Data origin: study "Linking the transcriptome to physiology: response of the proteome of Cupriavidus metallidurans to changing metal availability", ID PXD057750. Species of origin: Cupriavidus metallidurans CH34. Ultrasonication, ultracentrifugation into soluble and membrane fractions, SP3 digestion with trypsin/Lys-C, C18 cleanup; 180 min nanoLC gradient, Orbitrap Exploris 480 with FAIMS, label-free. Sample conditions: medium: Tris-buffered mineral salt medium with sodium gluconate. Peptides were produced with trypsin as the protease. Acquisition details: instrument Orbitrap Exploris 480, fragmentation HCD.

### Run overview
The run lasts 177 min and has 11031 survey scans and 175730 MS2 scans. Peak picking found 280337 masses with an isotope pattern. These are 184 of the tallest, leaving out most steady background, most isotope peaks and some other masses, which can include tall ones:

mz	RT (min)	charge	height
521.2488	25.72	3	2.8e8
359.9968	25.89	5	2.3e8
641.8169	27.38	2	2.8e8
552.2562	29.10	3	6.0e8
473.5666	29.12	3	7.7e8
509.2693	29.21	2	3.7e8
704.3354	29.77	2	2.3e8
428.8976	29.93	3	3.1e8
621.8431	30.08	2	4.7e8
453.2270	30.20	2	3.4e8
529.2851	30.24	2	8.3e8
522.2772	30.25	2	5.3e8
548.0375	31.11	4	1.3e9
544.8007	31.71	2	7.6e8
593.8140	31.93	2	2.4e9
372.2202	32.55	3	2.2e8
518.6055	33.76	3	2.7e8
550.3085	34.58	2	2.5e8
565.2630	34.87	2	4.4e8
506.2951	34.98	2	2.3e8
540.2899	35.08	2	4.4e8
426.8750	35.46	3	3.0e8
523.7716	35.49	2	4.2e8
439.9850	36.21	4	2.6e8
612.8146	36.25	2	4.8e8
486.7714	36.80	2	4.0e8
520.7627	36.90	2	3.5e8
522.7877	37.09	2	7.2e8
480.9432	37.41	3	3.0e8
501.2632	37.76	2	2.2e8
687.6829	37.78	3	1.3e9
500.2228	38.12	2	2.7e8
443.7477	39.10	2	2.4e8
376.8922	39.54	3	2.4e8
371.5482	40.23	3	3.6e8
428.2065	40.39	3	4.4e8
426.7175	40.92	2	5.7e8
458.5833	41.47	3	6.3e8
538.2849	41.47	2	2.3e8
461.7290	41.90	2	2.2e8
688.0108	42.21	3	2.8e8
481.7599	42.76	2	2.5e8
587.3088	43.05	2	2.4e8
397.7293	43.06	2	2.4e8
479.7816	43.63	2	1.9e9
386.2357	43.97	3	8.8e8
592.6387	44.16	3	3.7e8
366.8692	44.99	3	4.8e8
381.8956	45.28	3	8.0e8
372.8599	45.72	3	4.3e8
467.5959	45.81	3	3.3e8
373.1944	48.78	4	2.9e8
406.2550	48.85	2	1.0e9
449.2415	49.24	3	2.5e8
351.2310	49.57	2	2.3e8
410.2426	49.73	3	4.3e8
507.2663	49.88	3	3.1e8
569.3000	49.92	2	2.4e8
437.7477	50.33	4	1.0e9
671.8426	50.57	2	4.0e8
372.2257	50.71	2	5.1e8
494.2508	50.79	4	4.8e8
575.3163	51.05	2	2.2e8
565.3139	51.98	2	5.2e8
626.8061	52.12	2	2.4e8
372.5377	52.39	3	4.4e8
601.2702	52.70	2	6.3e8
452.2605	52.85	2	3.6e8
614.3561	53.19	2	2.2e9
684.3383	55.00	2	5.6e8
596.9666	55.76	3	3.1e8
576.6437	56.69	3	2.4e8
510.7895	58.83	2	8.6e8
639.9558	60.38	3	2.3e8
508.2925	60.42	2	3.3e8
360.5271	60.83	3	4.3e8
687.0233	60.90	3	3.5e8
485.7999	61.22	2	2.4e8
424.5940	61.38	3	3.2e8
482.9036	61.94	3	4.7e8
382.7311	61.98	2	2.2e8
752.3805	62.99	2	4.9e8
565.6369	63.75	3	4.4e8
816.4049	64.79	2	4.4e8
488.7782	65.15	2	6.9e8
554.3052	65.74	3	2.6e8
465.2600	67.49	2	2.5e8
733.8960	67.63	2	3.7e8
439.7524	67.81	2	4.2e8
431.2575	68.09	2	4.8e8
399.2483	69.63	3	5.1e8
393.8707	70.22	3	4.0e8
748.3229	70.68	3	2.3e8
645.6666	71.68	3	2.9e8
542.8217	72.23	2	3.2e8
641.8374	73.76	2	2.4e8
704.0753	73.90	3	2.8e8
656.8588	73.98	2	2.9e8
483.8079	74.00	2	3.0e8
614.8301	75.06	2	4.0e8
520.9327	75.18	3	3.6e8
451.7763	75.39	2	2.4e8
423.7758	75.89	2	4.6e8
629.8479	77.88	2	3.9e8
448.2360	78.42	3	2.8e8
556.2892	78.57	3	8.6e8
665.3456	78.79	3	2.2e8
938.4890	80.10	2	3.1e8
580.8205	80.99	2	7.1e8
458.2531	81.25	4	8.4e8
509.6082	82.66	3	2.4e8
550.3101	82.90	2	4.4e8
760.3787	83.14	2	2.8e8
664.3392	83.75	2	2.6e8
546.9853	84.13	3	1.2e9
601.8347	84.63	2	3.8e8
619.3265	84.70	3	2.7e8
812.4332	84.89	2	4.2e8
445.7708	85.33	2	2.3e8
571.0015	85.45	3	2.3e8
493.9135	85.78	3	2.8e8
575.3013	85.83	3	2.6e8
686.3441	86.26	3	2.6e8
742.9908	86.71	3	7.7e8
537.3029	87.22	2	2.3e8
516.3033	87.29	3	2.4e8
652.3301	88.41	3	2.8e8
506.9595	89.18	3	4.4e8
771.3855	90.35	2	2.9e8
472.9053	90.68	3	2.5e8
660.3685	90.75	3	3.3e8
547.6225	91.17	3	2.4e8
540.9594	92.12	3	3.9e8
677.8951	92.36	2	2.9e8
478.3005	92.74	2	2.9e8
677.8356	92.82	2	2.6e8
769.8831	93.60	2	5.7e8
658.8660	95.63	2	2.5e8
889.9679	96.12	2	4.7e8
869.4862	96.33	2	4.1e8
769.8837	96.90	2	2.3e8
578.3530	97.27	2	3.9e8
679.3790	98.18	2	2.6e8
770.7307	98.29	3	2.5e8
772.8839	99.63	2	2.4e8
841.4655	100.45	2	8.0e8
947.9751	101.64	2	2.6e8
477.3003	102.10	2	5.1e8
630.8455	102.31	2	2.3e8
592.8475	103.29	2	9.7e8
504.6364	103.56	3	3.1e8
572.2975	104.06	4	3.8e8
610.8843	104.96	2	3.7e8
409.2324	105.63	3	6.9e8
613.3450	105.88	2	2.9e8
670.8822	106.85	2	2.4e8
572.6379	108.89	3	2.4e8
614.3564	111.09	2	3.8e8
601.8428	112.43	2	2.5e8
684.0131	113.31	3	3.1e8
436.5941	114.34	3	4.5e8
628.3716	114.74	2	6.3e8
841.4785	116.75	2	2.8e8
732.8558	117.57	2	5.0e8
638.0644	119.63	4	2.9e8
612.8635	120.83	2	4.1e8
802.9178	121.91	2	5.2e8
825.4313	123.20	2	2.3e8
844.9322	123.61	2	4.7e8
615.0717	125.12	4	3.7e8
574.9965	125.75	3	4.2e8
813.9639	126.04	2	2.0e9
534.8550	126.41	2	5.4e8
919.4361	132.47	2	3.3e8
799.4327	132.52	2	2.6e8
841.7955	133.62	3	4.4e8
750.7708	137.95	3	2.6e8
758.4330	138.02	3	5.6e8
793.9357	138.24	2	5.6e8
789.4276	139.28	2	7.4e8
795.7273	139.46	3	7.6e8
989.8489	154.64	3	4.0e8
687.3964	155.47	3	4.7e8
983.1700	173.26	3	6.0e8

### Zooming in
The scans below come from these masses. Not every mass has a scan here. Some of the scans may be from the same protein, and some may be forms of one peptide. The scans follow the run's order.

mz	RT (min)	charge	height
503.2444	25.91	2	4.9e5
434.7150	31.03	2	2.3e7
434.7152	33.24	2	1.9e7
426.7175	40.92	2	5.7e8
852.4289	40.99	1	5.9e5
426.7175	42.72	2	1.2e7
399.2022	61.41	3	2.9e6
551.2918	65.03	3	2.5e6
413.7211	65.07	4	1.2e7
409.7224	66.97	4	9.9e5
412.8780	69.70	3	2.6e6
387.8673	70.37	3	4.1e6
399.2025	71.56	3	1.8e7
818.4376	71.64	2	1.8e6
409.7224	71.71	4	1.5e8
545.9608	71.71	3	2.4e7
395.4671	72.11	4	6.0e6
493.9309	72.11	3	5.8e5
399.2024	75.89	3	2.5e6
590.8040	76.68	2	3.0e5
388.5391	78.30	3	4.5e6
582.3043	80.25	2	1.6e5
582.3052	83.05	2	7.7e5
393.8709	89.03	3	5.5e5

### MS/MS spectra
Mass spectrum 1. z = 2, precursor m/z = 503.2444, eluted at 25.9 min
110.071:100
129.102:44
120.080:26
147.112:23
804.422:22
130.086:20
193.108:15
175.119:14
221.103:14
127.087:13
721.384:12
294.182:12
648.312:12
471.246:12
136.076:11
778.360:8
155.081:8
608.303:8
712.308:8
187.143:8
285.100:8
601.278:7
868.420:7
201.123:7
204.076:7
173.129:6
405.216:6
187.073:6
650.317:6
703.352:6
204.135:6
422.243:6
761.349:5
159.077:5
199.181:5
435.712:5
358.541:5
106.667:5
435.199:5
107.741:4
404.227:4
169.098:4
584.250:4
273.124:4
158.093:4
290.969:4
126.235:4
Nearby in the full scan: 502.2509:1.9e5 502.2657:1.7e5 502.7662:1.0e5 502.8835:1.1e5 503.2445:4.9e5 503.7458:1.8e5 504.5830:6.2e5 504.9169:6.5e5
Labelled peaks: y1 +K at 147.112; y2 +F at 294.182; y3 +Q at 422.243; y5 +GE at 608.303; y6 +L at 721.384; y7 +M[Oxidation] at 868.420; b2 +HM[Oxidation] at 285.100; b5 +LGE at 584.250; b6 +Q at 712.308; y1-H2O at 129.102; y1-NH3 at 130.086; y3-H2O at 404.227; y3-NH3 at 405.216; y7-CH4SO at 804.422; b2-CH4SO at 221.103; b6-CH4SO at 648.312; precursor-CH4SO^2 at 471.246; GE-CO internal at 159.077; GE internal at 187.073; imm. H at 110.071; imm. F at 120.080
Candidate sequences:
* HM[Oxidation]LGEQFK | 99%
From: Extra-cytoplasmic Solute Receptor protein (bug, Q1LR19)

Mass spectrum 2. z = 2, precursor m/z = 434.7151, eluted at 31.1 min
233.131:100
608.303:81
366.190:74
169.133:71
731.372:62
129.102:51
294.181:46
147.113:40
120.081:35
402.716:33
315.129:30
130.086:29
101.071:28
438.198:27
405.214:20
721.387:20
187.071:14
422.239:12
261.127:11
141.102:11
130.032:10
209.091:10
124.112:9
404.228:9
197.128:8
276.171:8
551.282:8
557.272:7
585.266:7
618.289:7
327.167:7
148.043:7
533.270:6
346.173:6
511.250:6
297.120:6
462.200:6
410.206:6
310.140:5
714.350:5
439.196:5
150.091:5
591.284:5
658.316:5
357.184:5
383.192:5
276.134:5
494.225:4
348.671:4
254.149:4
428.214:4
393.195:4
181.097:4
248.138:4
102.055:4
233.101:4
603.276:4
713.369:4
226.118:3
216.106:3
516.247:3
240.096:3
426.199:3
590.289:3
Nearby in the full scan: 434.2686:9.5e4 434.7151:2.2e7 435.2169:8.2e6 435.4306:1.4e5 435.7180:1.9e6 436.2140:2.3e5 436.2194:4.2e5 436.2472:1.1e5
Relative to scan 1, the neutral mass is about 137.06 Da lighter. The peaks in common include scan 1's y1, y2, y3, y5 and y6.
Labelled peaks: y1 +K at 147.113; y2 +F at 294.181; y3 +Q at 422.239; y4 +E at 551.282; y5 +G at 608.303; y6 +L at 721.387; b2 +M[Oxidation]L at 261.127; y1-H2O at 129.102; y1-NH3 at 130.086; y2-H2O at 276.171; y3-H2O at 404.228; y3-NH3 at 405.214; y4-H2O at 533.270; y5-H2O at 590.289; b2-CH4SO at 197.128; b3-CH4SO at 254.149; b4-CH4SO at 383.192; b5-CH4SO at 511.250; b6-CH4SO at 658.316; a2 at 233.131; precursor-CH4SO^2 at 402.716; precursor-NH3^2 at 426.199; GE internal at 187.071; QF-CO internal at 248.138; QF internal at 276.134; GEQ-H2O internal at 297.120; GEQ internal at 315.129; LGEQ internal at 428.214; GEQF internal at 462.200; imm. Q at 101.071; imm. E at 102.055; imm. F at 120.081
Candidate sequences:
* M[Oxidation]LGEQFK | 99%
From: Extra-cytoplasmic Solute Receptor protein (bug, Q1LR19)

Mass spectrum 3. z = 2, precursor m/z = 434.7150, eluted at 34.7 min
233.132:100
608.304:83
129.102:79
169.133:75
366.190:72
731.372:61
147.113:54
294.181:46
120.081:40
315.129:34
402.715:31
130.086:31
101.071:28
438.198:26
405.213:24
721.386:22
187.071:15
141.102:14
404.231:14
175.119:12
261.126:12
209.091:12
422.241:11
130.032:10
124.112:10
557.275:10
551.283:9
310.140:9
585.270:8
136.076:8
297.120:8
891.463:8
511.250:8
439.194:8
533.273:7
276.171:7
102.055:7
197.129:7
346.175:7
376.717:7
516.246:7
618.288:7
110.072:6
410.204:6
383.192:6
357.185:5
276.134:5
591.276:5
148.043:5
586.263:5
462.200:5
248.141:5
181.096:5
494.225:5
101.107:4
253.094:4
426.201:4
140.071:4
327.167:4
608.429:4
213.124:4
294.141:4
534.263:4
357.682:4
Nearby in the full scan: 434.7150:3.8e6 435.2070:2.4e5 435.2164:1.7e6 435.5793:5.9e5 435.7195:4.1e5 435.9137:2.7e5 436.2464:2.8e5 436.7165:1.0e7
The same precursor as scan 2, but 4 min later. Recurring here: scan 2's b2, y1, y2, y3, y4, y5 and y6.
Labelled peaks: y1 +K at 147.113; y2 +F at 294.181; y3 +Q at 422.241; y4 +E at 551.283; y5 +G at 608.304; y6 +L at 721.386; b2 +M[Oxidation]L at 261.126; y1-H2O at 129.102; y1-NH3 at 130.086; y2-H2O at 276.171; y3-H2O at 404.231; y3-NH3 at 405.213; y4-H2O at 533.273; y4-NH3 at 534.263; y5-NH3 at 591.276; b2-CH4SO at 197.129; b4-CH4SO at 383.192; b5-CH4SO at 511.250; a2 at 233.132; precursor-CH4SO^2 at 402.715; precursor-NH3^2 at 426.201; GEQ-H2O internal at 297.120; GEQ internal at 315.129; GEQF internal at 462.200; imm. Q at 101.071; imm. K at 101.107; imm. E at 102.055; imm. F at 120.081
Candidate sequences:
* M[Oxidation]LGEQFK | 99%
From: Extra-cytoplasmic Solute Receptor protein (bug, Q1LR19)

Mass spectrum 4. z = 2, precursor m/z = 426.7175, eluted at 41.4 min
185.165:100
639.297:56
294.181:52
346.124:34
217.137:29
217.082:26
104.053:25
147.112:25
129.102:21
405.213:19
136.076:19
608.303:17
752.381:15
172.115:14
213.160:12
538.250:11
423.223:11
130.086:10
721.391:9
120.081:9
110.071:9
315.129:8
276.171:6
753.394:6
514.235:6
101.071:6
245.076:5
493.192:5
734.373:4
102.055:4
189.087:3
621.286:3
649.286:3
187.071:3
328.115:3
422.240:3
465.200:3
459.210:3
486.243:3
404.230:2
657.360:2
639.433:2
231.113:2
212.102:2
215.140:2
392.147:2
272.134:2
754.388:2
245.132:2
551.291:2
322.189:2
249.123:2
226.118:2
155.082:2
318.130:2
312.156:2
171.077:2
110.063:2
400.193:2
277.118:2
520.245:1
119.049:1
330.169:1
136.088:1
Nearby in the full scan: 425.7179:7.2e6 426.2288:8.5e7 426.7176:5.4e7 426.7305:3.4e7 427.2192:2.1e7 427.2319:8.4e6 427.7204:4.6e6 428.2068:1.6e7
Relative to scan 3, this peptide measures about 16.00 Da lighter. Recurring here: scan 3's y1, y2, y3, y5 and y6. Shifted by that mass: scan 3's b2 to 245.132.
Labelled peaks: y1 +K at 147.112; y2 +F at 294.181; y3 +Q at 422.240; y5 +GE at 608.303; y6 +L at 721.391; b2 +ML at 245.132; y1-H2O at 129.102; y1-NH3 at 130.086; y2-H2O at 276.171; y3-H2O at 404.230; y3-NH3 at 405.213; a2 at 217.137; GEQ internal at 315.129; imm. Q at 101.071; imm. E at 102.055; imm. M at 104.053; imm. F at 120.081
Candidate sequences:
* MLGEQFK | 99%
From: Extra-cytoplasmic Solute Receptor protein (bug, Q1LR19)

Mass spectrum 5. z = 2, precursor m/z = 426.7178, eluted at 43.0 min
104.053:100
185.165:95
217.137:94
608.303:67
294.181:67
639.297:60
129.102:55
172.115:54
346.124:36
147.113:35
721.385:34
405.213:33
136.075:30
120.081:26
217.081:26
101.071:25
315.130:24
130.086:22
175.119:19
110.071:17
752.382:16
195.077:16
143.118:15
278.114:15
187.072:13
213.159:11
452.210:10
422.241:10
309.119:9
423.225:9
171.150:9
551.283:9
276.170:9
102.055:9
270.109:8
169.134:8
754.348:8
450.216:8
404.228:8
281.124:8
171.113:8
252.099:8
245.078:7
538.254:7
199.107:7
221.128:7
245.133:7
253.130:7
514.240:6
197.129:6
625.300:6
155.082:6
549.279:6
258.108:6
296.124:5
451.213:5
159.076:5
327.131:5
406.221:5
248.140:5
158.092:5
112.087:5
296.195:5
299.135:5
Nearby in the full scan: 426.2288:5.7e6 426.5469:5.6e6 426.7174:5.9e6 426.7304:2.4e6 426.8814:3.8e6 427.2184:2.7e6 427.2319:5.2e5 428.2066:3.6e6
The same precursor as scan 4, but 2 min later. Recurring here: scan 4's b2, y1, y2, y3, y5 and y6.
Labelled peaks: y1 +K at 147.113; y2 +F at 294.181; y3 +Q at 422.241; y4 +E at 551.283; y5 +G at 608.303; y6 +L at 721.385; b2 +ML at 245.133; y1-H2O at 129.102; y1-NH3 at 130.086; y2-H2O at 276.170; y3-H2O at 404.228; y3-NH3 at 405.213; a2 at 217.137; GEQ internal at 315.130; imm. Q at 101.071; imm. E at 102.055; imm. M at 104.053; imm. F at 120.081
Candidate sequences:
* MLGEQFK | 99%
From: Extra-cytoplasmic Solute Receptor protein (bug, Q1LR19)

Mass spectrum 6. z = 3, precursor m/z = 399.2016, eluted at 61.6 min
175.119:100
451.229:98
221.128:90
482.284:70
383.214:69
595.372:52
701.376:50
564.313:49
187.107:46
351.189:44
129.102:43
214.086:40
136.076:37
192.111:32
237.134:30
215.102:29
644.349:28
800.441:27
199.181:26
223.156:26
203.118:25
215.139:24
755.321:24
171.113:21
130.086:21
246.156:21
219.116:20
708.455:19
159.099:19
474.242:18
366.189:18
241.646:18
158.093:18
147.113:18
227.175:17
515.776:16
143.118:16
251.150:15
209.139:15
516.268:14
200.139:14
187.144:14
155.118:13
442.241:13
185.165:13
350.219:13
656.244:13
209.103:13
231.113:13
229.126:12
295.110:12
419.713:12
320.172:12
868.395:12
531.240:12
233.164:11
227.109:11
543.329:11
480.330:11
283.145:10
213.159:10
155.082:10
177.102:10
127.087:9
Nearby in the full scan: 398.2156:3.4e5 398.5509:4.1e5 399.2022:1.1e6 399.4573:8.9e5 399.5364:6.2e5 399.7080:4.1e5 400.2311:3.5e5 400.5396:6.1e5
Labelled peaks: y1 +R at 175.119; y3 +P[Oxidation]Y at 451.229; y4 +I at 564.313; y5 +H at 701.376; y5^2 at 351.189; y6 +V at 800.441; y7^2 +M[Oxidation] at 474.242; y1-NH3 at 158.093; y2-H2O at 320.172; y7-CH4SO^2 at 442.241; b2-H2O at 231.113; a2 at 221.128; VHI internal at 350.219; FM[Oxidation]VH internal at 531.240; imm. Y at 136.076
Candidate sequences:
* TFM[Oxidation]VHIP[Oxidation]YR | 75%
* other | 25%
From: Extra-cytoplasmic Solute Receptor protein (bug, Q1LR19), if the peptide is right

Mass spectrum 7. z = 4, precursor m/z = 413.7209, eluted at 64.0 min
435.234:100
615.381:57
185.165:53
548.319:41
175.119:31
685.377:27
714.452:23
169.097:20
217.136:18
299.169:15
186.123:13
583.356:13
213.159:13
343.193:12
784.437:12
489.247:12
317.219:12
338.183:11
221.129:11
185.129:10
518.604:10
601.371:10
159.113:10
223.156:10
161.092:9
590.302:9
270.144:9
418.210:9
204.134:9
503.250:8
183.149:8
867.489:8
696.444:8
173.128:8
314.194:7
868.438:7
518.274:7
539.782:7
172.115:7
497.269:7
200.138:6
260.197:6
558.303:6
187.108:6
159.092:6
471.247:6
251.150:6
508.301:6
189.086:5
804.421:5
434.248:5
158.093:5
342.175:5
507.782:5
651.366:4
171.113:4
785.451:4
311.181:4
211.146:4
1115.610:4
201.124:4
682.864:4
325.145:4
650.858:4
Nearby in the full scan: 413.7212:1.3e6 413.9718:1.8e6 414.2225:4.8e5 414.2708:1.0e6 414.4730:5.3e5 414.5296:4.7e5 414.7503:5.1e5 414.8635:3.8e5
Labelled peaks: y1 +R at 175.119; y2 +Y at 338.183; y3 +P at 435.234; y4 +I at 548.319; y5 +H at 685.377; y5^2 at 343.193; y6 +V at 784.437; y8^2 +FM[Oxidation] at 539.782; y9^2 +T at 590.302; y10^2 +K[Carbamidomethyl] at 682.864; y12^3 +ST at 518.274; b2 +VS at 187.108; y1-NH3 at 158.093; y3-NH3 at 418.210; y7-CH4SO at 867.489; y8-CH4SO^2 at 507.782; y9-CH4SO^2 at 558.303; y10-CH4SO^2 at 650.858; b2-H2O at 169.097; b3-H2O at 270.144; b7-CH4SO at 804.421; a2 at 159.113; ST-CO internal at 161.092; IP-CO internal at 183.149; ST internal at 189.086; IP internal at 211.146; HI-CO internal at 223.156; HI internal at 251.150; y12^3 iso1 at 518.604
Candidate sequences:
* VSTK[Carbamidomethyl]TFM[Oxidation]VHIPYR | 90%
From: Extra-cytoplasmic Solute Receptor protein (bug, Q1LR19)

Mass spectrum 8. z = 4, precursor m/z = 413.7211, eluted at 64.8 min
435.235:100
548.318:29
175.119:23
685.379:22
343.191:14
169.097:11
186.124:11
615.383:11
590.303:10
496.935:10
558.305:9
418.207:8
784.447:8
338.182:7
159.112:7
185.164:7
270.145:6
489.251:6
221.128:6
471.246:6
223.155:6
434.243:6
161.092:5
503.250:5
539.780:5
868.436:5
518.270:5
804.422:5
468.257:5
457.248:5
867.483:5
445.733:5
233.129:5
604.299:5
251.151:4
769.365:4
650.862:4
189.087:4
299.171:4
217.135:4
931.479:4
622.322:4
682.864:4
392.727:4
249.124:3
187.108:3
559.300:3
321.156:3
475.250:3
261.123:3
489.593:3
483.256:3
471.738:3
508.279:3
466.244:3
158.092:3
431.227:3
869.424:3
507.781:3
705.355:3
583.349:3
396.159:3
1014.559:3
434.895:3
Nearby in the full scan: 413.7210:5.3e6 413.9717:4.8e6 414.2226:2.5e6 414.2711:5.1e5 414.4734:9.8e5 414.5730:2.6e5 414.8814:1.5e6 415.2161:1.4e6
The same precursor as scan 7. Recurring here: scan 7's y4, y5, y5^2, y6, y8^2, y9^2, y10^2 and y12^3.
Labelled peaks: y1 +R at 175.119; y2 +Y at 338.182; y3 +P at 435.235; y4 +I at 548.318; y5 +H at 685.379; y5^2 at 343.191; y6 +V at 784.447; y6^2 at 392.727; y7 +M[Oxidation] at 931.479; y7^2 at 466.244; y8^2 +F at 539.780; y9^2 +T at 590.303; y10^2 +K[Carbamidomethyl] at 682.864; y12^3 +ST at 518.270; b2 +VS at 187.108; y1-NH3 at 158.092; y2-NH3 at 321.156; y3-NH3 at 418.207; y7-CH4SO at 867.483; y7-CH4SO^2 at 434.243; y8-CH4SO at 1014.559; y8-CH4SO^2 at 507.781; y9-CH4SO^2 at 558.305; y10-CH4SO^2 at 650.862; b2-H2O at 169.097; b3-H2O at 270.145; b7-CH4SO at 804.422; a2 at 159.112; ST-CO internal at 161.092; ST internal at 189.087; TF-CO internal at 221.128; HI-CO internal at 223.155; PY-CO internal at 233.129; TF internal at 249.124; HI internal at 251.151; PY internal at 261.123; TFM[Oxidation] internal at 396.159; STK[Carbamidomethyl]T internal at 475.250; y8-CH4SO^2 iso1 at 508.279
Candidate sequences:
* VSTK[Carbamidomethyl]TFM[Oxidation]VHIPYR | 90%
From: Extra-cytoplasmic Solute Receptor protein (bug, Q1LR19)

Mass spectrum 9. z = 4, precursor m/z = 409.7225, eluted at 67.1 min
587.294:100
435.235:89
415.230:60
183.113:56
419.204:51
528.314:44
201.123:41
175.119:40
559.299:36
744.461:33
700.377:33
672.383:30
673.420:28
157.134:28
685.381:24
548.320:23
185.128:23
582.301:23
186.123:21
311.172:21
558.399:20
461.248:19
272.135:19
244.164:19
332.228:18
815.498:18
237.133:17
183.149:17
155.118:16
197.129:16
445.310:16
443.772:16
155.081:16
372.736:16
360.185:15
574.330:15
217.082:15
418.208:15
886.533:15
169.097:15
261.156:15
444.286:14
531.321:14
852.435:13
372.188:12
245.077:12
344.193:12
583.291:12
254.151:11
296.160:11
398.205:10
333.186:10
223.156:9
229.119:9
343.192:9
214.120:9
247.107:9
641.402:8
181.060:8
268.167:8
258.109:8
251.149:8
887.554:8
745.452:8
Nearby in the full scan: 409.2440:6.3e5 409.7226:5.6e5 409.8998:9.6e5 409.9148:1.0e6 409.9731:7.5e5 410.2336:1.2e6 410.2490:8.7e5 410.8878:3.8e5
Labelled peaks: y1 +R at 175.119; y3 +PY at 435.235; y4 +I at 548.320; y5 +H at 685.381; y5^2 at 343.192; y9^2 at 582.301; b5 at 574.330; b7 +FM at 852.435; y3-NH3 at 418.208; b2-H2O at 169.097
Candidate sequences:
* VSTK[Carbamidomethyl]TFMVHIPYR | 45%
* [Carbamidomethyl]-VSTKTFMVHIPYR | 25%
* other | 30%
Localization is not certain.
From: Extra-cytoplasmic Solute Receptor protein (bug, Q1LR19), if the peptide is right

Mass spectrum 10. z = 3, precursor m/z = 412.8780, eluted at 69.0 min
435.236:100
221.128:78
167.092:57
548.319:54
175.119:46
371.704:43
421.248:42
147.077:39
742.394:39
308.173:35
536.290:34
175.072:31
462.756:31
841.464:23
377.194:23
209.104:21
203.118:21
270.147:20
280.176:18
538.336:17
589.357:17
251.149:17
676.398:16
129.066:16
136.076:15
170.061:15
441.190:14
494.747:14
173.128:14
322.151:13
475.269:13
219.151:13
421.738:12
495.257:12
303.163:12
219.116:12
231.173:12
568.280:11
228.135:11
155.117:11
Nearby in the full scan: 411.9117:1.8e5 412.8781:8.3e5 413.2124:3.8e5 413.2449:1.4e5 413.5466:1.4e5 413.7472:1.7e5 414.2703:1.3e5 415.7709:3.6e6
Compared with scan 7, the neutral mass is about 415.24 Da lighter. The peaks in common include that scan's y1, y3 and y4.
Labelled peaks: y1 +R at 175.119; y3 +PY at 435.236; y4 +I at 548.319; y5 +H[Carbamidomethyl] at 742.394; y5^2 at 371.704; y6 +V at 841.464; y7^2 +M[Oxidation] at 494.747; y8^2 +F at 568.280; y7-CH4SO^2 at 462.756; y8-CH4SO^2 at 536.290; a2 at 221.128; H[Carbamidomethyl]I-CO internal at 280.176; H[Carbamidomethyl]I internal at 308.173; M[Oxidation]VH[Carbamidomethyl] internal at 441.190; imm. Y at 136.076
Candidate sequences:
* TFM[Oxidation]VH[Carbamidomethyl]IPYR | 90%
From: Extra-cytoplasmic Solute Receptor protein (bug, Q1LR19)

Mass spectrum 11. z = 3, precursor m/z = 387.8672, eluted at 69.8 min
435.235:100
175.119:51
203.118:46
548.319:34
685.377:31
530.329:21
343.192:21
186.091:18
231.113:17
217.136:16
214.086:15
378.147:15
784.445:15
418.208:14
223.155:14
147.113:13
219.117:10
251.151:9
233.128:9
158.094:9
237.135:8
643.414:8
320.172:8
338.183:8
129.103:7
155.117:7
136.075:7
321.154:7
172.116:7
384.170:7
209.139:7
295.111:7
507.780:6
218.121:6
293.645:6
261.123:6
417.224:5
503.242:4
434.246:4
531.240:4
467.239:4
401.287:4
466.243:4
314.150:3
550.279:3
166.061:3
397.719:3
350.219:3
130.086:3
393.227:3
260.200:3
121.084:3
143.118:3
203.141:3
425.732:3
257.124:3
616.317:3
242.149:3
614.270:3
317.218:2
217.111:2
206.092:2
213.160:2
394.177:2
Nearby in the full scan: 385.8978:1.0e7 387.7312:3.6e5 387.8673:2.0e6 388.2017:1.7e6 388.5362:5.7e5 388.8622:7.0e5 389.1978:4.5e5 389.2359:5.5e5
Relative to scan 10, the neutral mass is about 75.03 Da lighter. Shared peaks include that scan's y1, y3 and y4.
Labelled peaks: y1 +R at 175.119; y2 +Y at 338.183; y3 +P at 435.235; y3^2 at 218.121; y4 +I at 548.319; y5 +H at 685.377; y5^2 at 343.192; y6 +V at 784.445; y7^2 +M[Oxidation] at 466.243; b2 +T[Dehydrated]F at 231.113; b3 +M[Oxidation] at 378.147; b5 +VH at 614.270; y1-NH3 at 158.094; y2-H2O at 320.172; y2-NH3 at 321.154; y3-H2O at 417.224; y3-NH3 at 418.208; y7-CH4SO^2 at 434.246; b3-CH4SO at 314.150; b5-CH4SO at 550.279; a2 at 203.118; VH-CO internal at 209.139; HI-CO internal at 223.155; PY-CO internal at 233.128; VH internal at 237.135; HI internal at 251.151; PY internal at 261.123; FM[Oxidation] internal at 295.111; VHI internal at 350.219; M[Oxidation]VH internal at 384.170; FM[Oxidation]V internal at 394.177; FM[Oxidation]VH internal at 531.240; imm. Y at 136.075
Candidate sequences:
* T[Dehydrated]FM[Oxidation]VHIPYR | 90%
From: Extra-cytoplasmic Solute Receptor protein (bug, Q1LR19)

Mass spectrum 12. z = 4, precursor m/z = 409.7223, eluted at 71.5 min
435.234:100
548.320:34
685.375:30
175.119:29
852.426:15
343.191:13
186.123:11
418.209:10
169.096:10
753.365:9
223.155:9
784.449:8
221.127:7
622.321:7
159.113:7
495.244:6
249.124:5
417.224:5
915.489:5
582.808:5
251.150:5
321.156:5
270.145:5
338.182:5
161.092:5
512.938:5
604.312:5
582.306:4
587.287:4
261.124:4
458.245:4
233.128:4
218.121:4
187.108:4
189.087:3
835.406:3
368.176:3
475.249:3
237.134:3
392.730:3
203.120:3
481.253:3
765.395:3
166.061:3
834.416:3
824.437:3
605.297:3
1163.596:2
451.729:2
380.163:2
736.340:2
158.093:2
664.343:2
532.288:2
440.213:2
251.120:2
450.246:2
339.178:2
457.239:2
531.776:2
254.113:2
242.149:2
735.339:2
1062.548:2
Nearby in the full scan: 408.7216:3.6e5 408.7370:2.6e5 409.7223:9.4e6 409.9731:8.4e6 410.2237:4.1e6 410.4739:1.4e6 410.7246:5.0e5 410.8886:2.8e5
Against scan 7, this peptide measures about 15.99 Da lighter. Recurring here: scan 7's b2, y1, y2, y3, y4, y5, y5^2 and y6. Shifted by that mass, divided by the ion's charge: scan 7's y8^2 to 531.776, y9^2 to 582.306, y12^3 to 512.938.
Labelled peaks: y1 +R at 175.119; y2 +Y at 338.182; y3 +P at 435.234; y3^2 at 218.121; y4 +I at 548.320; y5 +H at 685.375; y5^2 at 343.191; y6 +V at 784.449; y6^2 at 392.730; y7 +M at 915.489; y7^2 at 458.245; y8 +F at 1062.548; y8^2 at 531.776; y9 +T at 1163.596; y9^2 at 582.306; y10^3 +K[Carbamidomethyl] at 450.246; y12^3 +ST at 512.938; b2 +VS at 187.108; b7 at 852.426; y1-NH3 at 158.093; y2-NH3 at 321.156; y3-H2O at 417.224; y3-NH3 at 418.209; b2-H2O at 169.096; b3-H2O at 270.145; b7-H2O at 834.416; b7-NH3 at 835.406; a2 at 159.113; a7 at 824.437; ST-CO internal at 161.092; ST internal at 189.087; TF-CO internal at 221.127; HI-CO internal at 223.155; PY-CO internal at 233.128; VH internal at 237.134; TF internal at 249.124; HI internal at 251.150; PY internal at 261.124; MVH internal at 368.176; TFM internal at 380.163; STK[Carbamidomethyl]T internal at 475.249; y9^2 iso1 at 582.808
Candidate sequences:
* VSTK[Carbamidomethyl]TFMVHIPYR | 85%
* other | 15%
From: Extra-cytoplasmic Solute Receptor protein (bug, Q1LR19)

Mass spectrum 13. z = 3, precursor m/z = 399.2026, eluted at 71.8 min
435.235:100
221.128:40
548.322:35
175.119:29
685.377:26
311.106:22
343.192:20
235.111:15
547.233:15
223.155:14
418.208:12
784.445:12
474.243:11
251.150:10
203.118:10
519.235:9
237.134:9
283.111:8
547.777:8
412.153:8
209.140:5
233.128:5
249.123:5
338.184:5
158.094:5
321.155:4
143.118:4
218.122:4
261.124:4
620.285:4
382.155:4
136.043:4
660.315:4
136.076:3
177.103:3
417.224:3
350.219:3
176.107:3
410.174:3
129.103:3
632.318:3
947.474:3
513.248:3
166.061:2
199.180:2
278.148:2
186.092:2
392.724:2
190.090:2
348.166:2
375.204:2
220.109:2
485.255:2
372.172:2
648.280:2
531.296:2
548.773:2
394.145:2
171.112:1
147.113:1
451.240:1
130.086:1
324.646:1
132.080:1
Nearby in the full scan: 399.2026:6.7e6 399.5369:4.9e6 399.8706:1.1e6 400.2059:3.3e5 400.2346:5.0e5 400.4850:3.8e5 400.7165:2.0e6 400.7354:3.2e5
Compared with scan 10, the neutral mass is about 41.03 Da lighter. Shared peaks include scan 10's y1, y3 and y4. Moved by the same mass, divided by the ion's charge: scan 10's y7^2 to 474.243, y8^2 to 547.777.
Labelled peaks: y1 +R at 175.119; y2 +Y at 338.184; y3 +P at 435.235; y3^2 at 218.122; y4 +I at 548.322; y5 +H at 685.377; y5^2 at 343.192; y6 +V at 784.445; y6^2 at 392.724; y7 +M[Dioxidation] at 947.474; y7^2 at 474.243; y8^2 +F at 547.777; b2 +TF at 249.123; b3 +M[Dioxidation] at 412.153; b5 +VH at 648.280; b5^2 at 324.646; y1-NH3 at 158.094; y2-NH3 at 321.155; y3-H2O at 417.224; y3-NH3 at 418.208; y4-NH3 at 531.296; b3-H2O at 394.145; a2 at 221.128; a5 at 620.285; VH-CO internal at 209.140; HI-CO internal at 223.155; PY-CO internal at 233.128; VH internal at 237.134; HI internal at 251.150; PY internal at 261.124; FM[Dioxidation]-CO internal at 283.111; FM[Dioxidation] internal at 311.106; VHI internal at 350.219; FM[Dioxidation]V internal at 410.174; M[Dioxidation]VHI internal at 513.248; FM[Dioxidation]VH internal at 547.233; imm. Y at 136.076
Candidate sequences:
* TFM[Dioxidation]VHIPYR | 90%
From: Extra-cytoplasmic Solute Receptor protein (bug, Q1LR19)

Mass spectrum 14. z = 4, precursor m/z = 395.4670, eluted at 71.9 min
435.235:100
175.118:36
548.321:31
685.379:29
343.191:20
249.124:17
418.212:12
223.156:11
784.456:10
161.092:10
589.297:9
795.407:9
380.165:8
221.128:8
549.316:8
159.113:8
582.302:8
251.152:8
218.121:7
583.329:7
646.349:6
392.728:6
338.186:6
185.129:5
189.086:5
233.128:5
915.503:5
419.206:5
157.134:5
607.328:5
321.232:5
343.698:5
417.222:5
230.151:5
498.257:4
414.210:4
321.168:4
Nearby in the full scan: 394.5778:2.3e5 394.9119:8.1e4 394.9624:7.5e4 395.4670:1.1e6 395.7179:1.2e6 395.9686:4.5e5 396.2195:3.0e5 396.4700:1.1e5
Relative to scan 12, the neutral mass is about 57.02 Da lighter. The peaks in common include that scan's y3^2, y4, y5, y5^2, y6, y6^2, y7 and y9^2. Moved by the same mass: that scan's b7 to 795.407.
Labelled peaks: y1 +R at 175.118; y2 +Y at 338.186; y3 +P at 435.235; y3^2 at 218.121; y4 +I at 548.321; y5 +H at 685.379; y5^2 at 343.191; y6 +V at 784.456; y6^2 at 392.728; y7 +M at 915.503; y9^2 +TF at 582.302; y10^2 +K at 646.349; b7 at 795.407; y3-H2O at 417.222; y3-NH3 at 418.212; a2 at 159.113; ST-CO internal at 161.092; ST internal at 189.086; TF-CO internal at 221.128; HI-CO internal at 223.156; TK internal at 230.151; TF internal at 249.124; HI internal at 251.152; TFM internal at 380.165
Candidate sequences:
* VSTKTFMVHIPYR | 99%
From: Extra-cytoplasmic Solute Receptor protein (bug, Q1LR19)

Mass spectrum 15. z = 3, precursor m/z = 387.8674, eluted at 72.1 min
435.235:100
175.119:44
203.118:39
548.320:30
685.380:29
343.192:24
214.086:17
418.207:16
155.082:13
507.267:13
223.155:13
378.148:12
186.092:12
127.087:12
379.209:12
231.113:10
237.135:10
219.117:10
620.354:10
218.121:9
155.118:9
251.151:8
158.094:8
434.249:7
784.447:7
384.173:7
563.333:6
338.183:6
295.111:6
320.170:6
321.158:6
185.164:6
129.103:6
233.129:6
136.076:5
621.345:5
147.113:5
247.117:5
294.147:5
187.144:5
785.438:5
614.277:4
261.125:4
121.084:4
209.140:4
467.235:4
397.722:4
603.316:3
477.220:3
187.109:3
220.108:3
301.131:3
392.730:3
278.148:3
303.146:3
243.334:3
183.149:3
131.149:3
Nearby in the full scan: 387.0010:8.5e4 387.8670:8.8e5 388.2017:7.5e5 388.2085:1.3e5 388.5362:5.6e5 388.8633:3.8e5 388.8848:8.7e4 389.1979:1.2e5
The same precursor as scan 11, but 2 min later. The peaks in common include that scan's y1, y2, y3, y3^2, y4, y5, y5^2 and y6.
Labelled peaks: y1 +R at 175.119; y2 +Y at 338.183; y3 +P at 435.235; y3^2 at 218.121; y4 +I at 548.320; y5 +H at 685.380; y5^2 at 343.192; y6 +V at 784.447; y6^2 at 392.730; b2 +T[Dehydrated]F at 231.113; b3 +M[Oxidation] at 378.148; b4 +V at 477.220; b5 +H at 614.277; y1-NH3 at 158.094; y2-H2O at 320.170; y2-NH3 at 321.158; y3-NH3 at 418.207; a2 at 203.118; VH-CO internal at 209.140; HI-CO internal at 223.155; PY-CO internal at 233.129; VH internal at 237.135; HI internal at 251.151; PY internal at 261.125; FM[Oxidation] internal at 295.111; M[Oxidation]VH internal at 384.173; imm. Y at 136.076
Candidate sequences:
* T[Dehydrated]FM[Oxidation]VHIPYR | 90%
From: Extra-cytoplasmic Solute Receptor protein (bug, Q1LR19)

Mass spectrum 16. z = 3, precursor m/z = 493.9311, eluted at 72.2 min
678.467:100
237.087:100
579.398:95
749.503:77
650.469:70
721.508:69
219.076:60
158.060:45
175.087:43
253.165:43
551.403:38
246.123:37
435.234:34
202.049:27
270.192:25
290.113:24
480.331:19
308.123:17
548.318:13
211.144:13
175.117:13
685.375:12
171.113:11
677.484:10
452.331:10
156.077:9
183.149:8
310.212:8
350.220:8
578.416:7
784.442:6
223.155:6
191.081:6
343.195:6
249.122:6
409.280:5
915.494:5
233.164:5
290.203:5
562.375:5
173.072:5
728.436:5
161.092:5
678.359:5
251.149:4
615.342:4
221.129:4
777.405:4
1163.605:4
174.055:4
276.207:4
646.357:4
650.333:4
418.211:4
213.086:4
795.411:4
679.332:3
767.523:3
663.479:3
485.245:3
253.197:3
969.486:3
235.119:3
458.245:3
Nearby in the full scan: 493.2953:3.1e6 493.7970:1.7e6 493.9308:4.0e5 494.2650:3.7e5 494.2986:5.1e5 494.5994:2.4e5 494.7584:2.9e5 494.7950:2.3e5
Against scan 14, the neutral mass is about 99.07 Da lighter. The two peak together, so the shorter may have broken off the longer in the ion source. The peaks in common include that scan's y1, y3, y4, y5, y5^2, y6, y7 and y10^2.
Labelled peaks: y1 +R at 175.117; y3 +PY at 435.234; y4 +I at 548.318; y5 +H at 685.375; y5^2 at 343.195; y6 +V at 784.442; y7 +M at 915.494; y7^2 at 458.245; y9 +TF at 1163.605; y10^2 +K at 646.357; b7 at 795.411; y3-NH3 at 418.211; b7-H2O at 777.405; a2 at 161.092
Candidate sequences:
* STKTFMVHIPYR | 90%
From: Extra-cytoplasmic Solute Receptor protein (bug, Q1LR19)

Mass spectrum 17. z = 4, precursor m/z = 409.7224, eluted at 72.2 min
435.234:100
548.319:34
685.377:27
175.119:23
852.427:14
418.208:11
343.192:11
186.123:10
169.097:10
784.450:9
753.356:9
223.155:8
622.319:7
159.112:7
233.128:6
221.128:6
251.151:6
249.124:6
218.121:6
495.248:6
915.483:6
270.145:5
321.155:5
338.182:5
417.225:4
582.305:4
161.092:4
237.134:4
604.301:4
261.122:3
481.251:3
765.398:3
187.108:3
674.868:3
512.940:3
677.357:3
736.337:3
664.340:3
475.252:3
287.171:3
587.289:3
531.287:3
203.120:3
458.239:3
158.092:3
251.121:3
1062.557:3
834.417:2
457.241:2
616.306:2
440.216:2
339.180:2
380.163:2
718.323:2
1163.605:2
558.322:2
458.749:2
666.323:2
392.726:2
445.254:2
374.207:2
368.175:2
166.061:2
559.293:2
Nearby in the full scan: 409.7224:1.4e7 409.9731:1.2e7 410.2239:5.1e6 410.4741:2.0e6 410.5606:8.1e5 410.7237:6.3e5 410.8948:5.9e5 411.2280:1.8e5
Same precursor as scan 12. Shared peaks include that scan's y5^2, y6, y6^2, y7, y8, y9, y9^2 and y12^3.
Labelled peaks: y1 +R at 175.119; y2 +Y at 338.182; y3 +P at 435.234; y3^2 at 218.121; y4 +I at 548.319; y5 +H at 685.377; y5^2 at 343.192; y6 +V at 784.450; y6^2 at 392.726; y7 +M at 915.483; y8 +F at 1062.557; y9 +T at 1163.605; y9^2 at 582.305; y10^2 +K[Carbamidomethyl] at 674.868; y12^3 +ST at 512.940; b2 +VS at 187.108; b7 at 852.427; y1-NH3 at 158.092; y2-NH3 at 321.155; y3-H2O at 417.225; y3-NH3 at 418.208; y4-NH3 at 531.287; b2-H2O at 169.097; b3-H2O at 270.145; b7-H2O at 834.417; a2 at 159.112; TF-CO internal at 221.128; HI-CO internal at 223.155; PY-CO internal at 233.128; VH internal at 237.134; TF internal at 249.124; HI internal at 251.151; PY internal at 261.122; TK[Carbamidomethyl] internal at 287.171; MVH internal at 368.175; IPY internal at 374.207; TFM internal at 380.163; STK[Carbamidomethyl]T internal at 475.252
Candidate sequences:
* VSTK[Carbamidomethyl]TFMVHIPYR | 90%
From: Extra-cytoplasmic Solute Receptor protein (bug, Q1LR19)

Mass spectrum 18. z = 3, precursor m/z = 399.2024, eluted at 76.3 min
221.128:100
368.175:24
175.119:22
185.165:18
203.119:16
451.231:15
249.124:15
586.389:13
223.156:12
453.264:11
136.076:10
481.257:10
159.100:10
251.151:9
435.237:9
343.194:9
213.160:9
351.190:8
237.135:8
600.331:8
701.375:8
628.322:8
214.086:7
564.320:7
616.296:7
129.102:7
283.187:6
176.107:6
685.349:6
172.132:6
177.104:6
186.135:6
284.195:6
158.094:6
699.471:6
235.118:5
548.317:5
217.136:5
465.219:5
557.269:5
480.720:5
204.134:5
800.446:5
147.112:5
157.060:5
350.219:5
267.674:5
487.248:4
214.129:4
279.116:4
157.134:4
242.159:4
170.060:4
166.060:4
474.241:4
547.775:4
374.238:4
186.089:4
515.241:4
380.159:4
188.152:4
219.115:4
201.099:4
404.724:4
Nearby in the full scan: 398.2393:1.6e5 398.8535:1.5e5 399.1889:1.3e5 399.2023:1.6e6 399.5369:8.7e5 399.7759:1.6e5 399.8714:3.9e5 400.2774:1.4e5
Compared with scan 10, this peptide measures about 41.03 Da lighter. Recurring here: scan 10's y1. Shifted by that mass, divided by the ion's charge: that scan's y5 to 701.375, y5^2 to 351.190, y6 to 800.446, y7^2 to 474.241, y8^2 to 547.775.
Labelled peaks: y1 +R at 175.119; y3 +P[Oxidation]Y at 451.231; y4 +I at 564.320; y5 +H at 701.375; y5^2 at 351.190; y6 +V at 800.446; y7^2 +M[Oxidation] at 474.241; y8^2 +F at 547.775; b2 +TF at 249.124; y1-NH3 at 158.094; a2 at 221.128; VHI internal at 350.219; imm. Y at 136.076
Candidate sequences:
* TFM[Oxidation]VHIP[Oxidation]YR | 50%
* TFM[Oxidation]VH[Oxidation]IPYR | 20%
* other | 30%
Localization is not certain.
From: Extra-cytoplasmic Solute Receptor protein (bug, Q1LR19), if the peptide is right

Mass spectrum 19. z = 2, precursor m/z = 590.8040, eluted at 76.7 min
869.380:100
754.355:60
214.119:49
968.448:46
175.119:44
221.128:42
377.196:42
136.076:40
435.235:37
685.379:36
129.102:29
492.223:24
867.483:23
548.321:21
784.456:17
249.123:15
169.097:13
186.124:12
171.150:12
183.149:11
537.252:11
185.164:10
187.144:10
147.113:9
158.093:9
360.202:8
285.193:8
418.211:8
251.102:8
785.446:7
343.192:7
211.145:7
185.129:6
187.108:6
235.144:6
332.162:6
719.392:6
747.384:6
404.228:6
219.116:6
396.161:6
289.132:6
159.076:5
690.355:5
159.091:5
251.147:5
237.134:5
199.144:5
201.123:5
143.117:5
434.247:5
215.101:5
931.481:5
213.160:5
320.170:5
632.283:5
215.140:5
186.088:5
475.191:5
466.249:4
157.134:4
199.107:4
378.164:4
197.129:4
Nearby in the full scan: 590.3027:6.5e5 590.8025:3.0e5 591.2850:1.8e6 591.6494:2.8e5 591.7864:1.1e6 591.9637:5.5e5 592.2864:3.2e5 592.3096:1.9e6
Labelled peaks: y1 +R at 175.119; y3 +PY at 435.235; y4 +I at 548.321; y5 +H at 685.379; y5^2 at 343.192; y6 +V at 784.456; y7 +M[Oxidation] at 931.481; y7^2 at 466.249; b2 +TF at 249.123; b3 +M[Oxidation] at 396.161; b5 +VH at 632.283; y1-NH3 at 158.093; y2-H2O at 320.170; y3-NH3 at 418.211; y7-CH4SO at 867.483; y7-CH4SO^2 at 434.247; b3-CH4SO at 332.162; a2 at 221.128; imm. Y at 136.076
Candidate sequences:
* TFM[Oxidation]VHIPYR via the M+1 peak | 99%
From: Extra-cytoplasmic Solute Receptor protein (bug, Q1LR19)

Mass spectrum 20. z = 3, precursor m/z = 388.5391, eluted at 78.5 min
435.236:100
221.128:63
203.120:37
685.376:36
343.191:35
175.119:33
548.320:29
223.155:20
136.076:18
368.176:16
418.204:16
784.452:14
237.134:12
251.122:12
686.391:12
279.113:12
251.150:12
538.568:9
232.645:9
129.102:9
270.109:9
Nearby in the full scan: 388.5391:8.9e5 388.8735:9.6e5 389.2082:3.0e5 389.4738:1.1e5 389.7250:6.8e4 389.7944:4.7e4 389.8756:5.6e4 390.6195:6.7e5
Against scan 13, this peptide measures about 31.99 Da lighter. Shared peaks include scan 13's y1, y3, y4, y5, y5^2 and y6.
Labelled peaks: y1 +R at 175.119; y3 +PY at 435.236; y4 +I at 548.320; y5 +H at 685.376; y5^2 at 343.191; y6 +V at 784.452; y3-NH3 at 418.204; a2 at 221.128; HI-CO internal at 223.155; VH internal at 237.134; HI internal at 251.150; MVH internal at 368.176; imm. Y at 136.076
Candidate sequences:
* TFMVHIPYR | 99%
From: Extra-cytoplasmic Solute Receptor protein (bug, Q1LR19)

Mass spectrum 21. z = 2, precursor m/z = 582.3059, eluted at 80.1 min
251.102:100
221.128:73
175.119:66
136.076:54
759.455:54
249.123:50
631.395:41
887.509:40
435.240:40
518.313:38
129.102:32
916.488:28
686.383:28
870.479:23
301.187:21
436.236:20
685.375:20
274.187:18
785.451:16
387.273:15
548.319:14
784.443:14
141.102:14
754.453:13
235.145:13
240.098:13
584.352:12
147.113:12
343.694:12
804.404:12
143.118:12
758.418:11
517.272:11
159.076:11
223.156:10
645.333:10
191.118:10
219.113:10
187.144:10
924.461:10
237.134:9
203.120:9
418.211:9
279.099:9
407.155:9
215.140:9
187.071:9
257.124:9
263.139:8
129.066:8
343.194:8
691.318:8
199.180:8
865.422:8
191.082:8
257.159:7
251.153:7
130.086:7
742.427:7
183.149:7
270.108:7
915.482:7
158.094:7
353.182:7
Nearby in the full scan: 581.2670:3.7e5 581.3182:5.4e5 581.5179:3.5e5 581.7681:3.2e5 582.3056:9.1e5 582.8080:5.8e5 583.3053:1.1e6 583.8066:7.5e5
Same neutral mass as scan 20, at another charge, but 2 min later. The peaks in common include that scan's y1, y3, y4, y5, y5^2 and y6.
Labelled peaks: y1 +R at 175.119; y3 +PY at 435.240; y4 +I at 548.319; y5 +H at 685.375; y5^2 at 343.194; y6 +V at 784.443; y7 +M at 915.482; b2 +TF at 249.123; y1-NH3 at 158.094; y3-NH3 at 418.211; a2 at 221.128; imm. Y at 136.076
Candidate sequences:
* TFMVHIPYR | 99%
From: Extra-cytoplasmic Solute Receptor protein (bug, Q1LR19)

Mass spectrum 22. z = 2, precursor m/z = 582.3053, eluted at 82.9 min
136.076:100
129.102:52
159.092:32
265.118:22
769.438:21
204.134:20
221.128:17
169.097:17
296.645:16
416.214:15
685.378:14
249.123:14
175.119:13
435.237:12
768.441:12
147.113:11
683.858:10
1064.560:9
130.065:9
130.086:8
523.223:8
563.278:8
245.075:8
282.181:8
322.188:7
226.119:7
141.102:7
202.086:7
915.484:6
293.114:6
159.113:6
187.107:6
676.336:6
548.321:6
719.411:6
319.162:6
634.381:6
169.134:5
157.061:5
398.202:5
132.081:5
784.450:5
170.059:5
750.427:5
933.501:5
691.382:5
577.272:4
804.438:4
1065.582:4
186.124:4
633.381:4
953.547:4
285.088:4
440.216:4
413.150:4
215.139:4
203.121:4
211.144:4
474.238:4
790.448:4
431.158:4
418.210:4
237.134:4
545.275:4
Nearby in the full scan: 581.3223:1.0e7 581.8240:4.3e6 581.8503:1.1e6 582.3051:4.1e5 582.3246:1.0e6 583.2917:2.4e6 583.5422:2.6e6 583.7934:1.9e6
The same neutral mass as scan 20, in a different charge state, but 4 min later. Recurring here: scan 20's y1, y3, y4, y5 and y6.
Labelled peaks: y1 +R at 175.119; y3 +PY at 435.237; y4 +I at 548.321; y5 +H at 685.378; y6 +V at 784.450; y7 +M at 915.484; b2 +TF at 249.123; y3-NH3 at 418.210; a2 at 221.128; imm. Y at 136.076
Candidate sequences:
* TFMVHIPYR | 99%
From: Extra-cytoplasmic Solute Receptor protein (bug, Q1LR19)

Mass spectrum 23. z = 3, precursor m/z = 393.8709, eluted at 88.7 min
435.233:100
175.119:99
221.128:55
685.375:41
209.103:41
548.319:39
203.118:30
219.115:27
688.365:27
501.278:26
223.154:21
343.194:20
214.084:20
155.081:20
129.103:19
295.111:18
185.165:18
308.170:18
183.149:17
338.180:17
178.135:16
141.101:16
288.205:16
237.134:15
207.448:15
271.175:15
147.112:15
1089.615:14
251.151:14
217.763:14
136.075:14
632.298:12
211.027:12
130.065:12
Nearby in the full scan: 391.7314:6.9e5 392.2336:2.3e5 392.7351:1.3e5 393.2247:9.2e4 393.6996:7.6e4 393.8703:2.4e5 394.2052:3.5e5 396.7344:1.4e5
Compared with scan 10, this peptide measures about 57.02 Da lighter. Shared peaks include scan 10's y1, y3 and y4. Shifted by that mass, divided by the ion's charge: that scan's y5 to 685.375, y5^2 to 343.194.
Labelled peaks: y1 +R at 175.119; y2 +Y at 338.180; y3 +P at 435.233; y4 +I at 548.319; y5 +H at 685.375; y5^2 at 343.194; b5 at 632.298; a2 at 221.128; HI-CO internal at 223.154; VH internal at 237.134; HI internal at 251.151; FM[Oxidation] internal at 295.111; imm. Y at 136.075
Candidate sequences:
* TFM[Oxidation]VHIPYR | 99%
From: Extra-cytoplasmic Solute Receptor protein (bug, Q1LR19)

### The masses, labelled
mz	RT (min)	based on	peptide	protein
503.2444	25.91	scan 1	HM[Oxidation]LGEQFK	bug
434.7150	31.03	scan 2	M[Oxidation]LGEQFK	bug
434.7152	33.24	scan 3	M[Oxidation]LGEQFK	bug
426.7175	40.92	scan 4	MLGEQFK	bug
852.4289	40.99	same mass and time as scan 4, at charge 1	MLGEQFK	bug
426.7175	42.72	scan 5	MLGEQFK	bug
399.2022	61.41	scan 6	TFM[Oxidation]VHIP[Oxidation]YR (uncertain)	bug, if the peptide is right
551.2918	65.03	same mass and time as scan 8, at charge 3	VSTK[Carbamidomethyl]TFM[Oxidation]VHIPYR	bug
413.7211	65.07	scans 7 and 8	VSTK[Carbamidomethyl]TFM[Oxidation]VHIPYR	bug
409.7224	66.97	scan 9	VSTK[Carbamidomethyl]TFMVHIPYR (only a guess)	bug, if the peptide is right
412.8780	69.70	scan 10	TFM[Oxidation]VH[Carbamidomethyl]IPYR	bug
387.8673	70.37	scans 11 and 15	T[Dehydrated]FM[Oxidation]VHIPYR	bug
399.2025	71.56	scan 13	TFM[Dioxidation]VHIPYR	bug
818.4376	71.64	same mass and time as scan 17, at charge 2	VSTK[Carbamidomethyl]TFMVHIPYR	bug
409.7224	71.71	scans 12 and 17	VSTK[Carbamidomethyl]TFMVHIPYR	bug
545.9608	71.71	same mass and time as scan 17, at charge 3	VSTK[Carbamidomethyl]TFMVHIPYR	bug
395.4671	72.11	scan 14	VSTKTFMVHIPYR	bug
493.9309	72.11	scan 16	STKTFMVHIPYR	bug
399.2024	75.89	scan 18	TFM[Oxidation]VHIP[Oxidation]YR (uncertain)	bug, if the peptide is right
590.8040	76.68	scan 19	TFM[Oxidation]VHIPYR via the M+1 peak	bug
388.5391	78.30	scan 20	TFMVHIPYR	bug
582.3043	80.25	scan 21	TFMVHIPYR	bug
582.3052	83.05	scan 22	TFMVHIPYR	bug
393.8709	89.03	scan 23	TFM[Oxidation]VHIPYR	bug

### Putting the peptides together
- Scans 1, 2, 3, 4, 5, 7, 8, 10, 11, 12, 13, 14, 15, 16, 17, 19, 20, 21, 22 and 23: 5 peptides of Extra-cytoplasmic Solute Receptor protein (bug, Q1LR19). These scans cover residues 167-187 of its 326 residues. Scans 6, 9 and 18 may belong here too.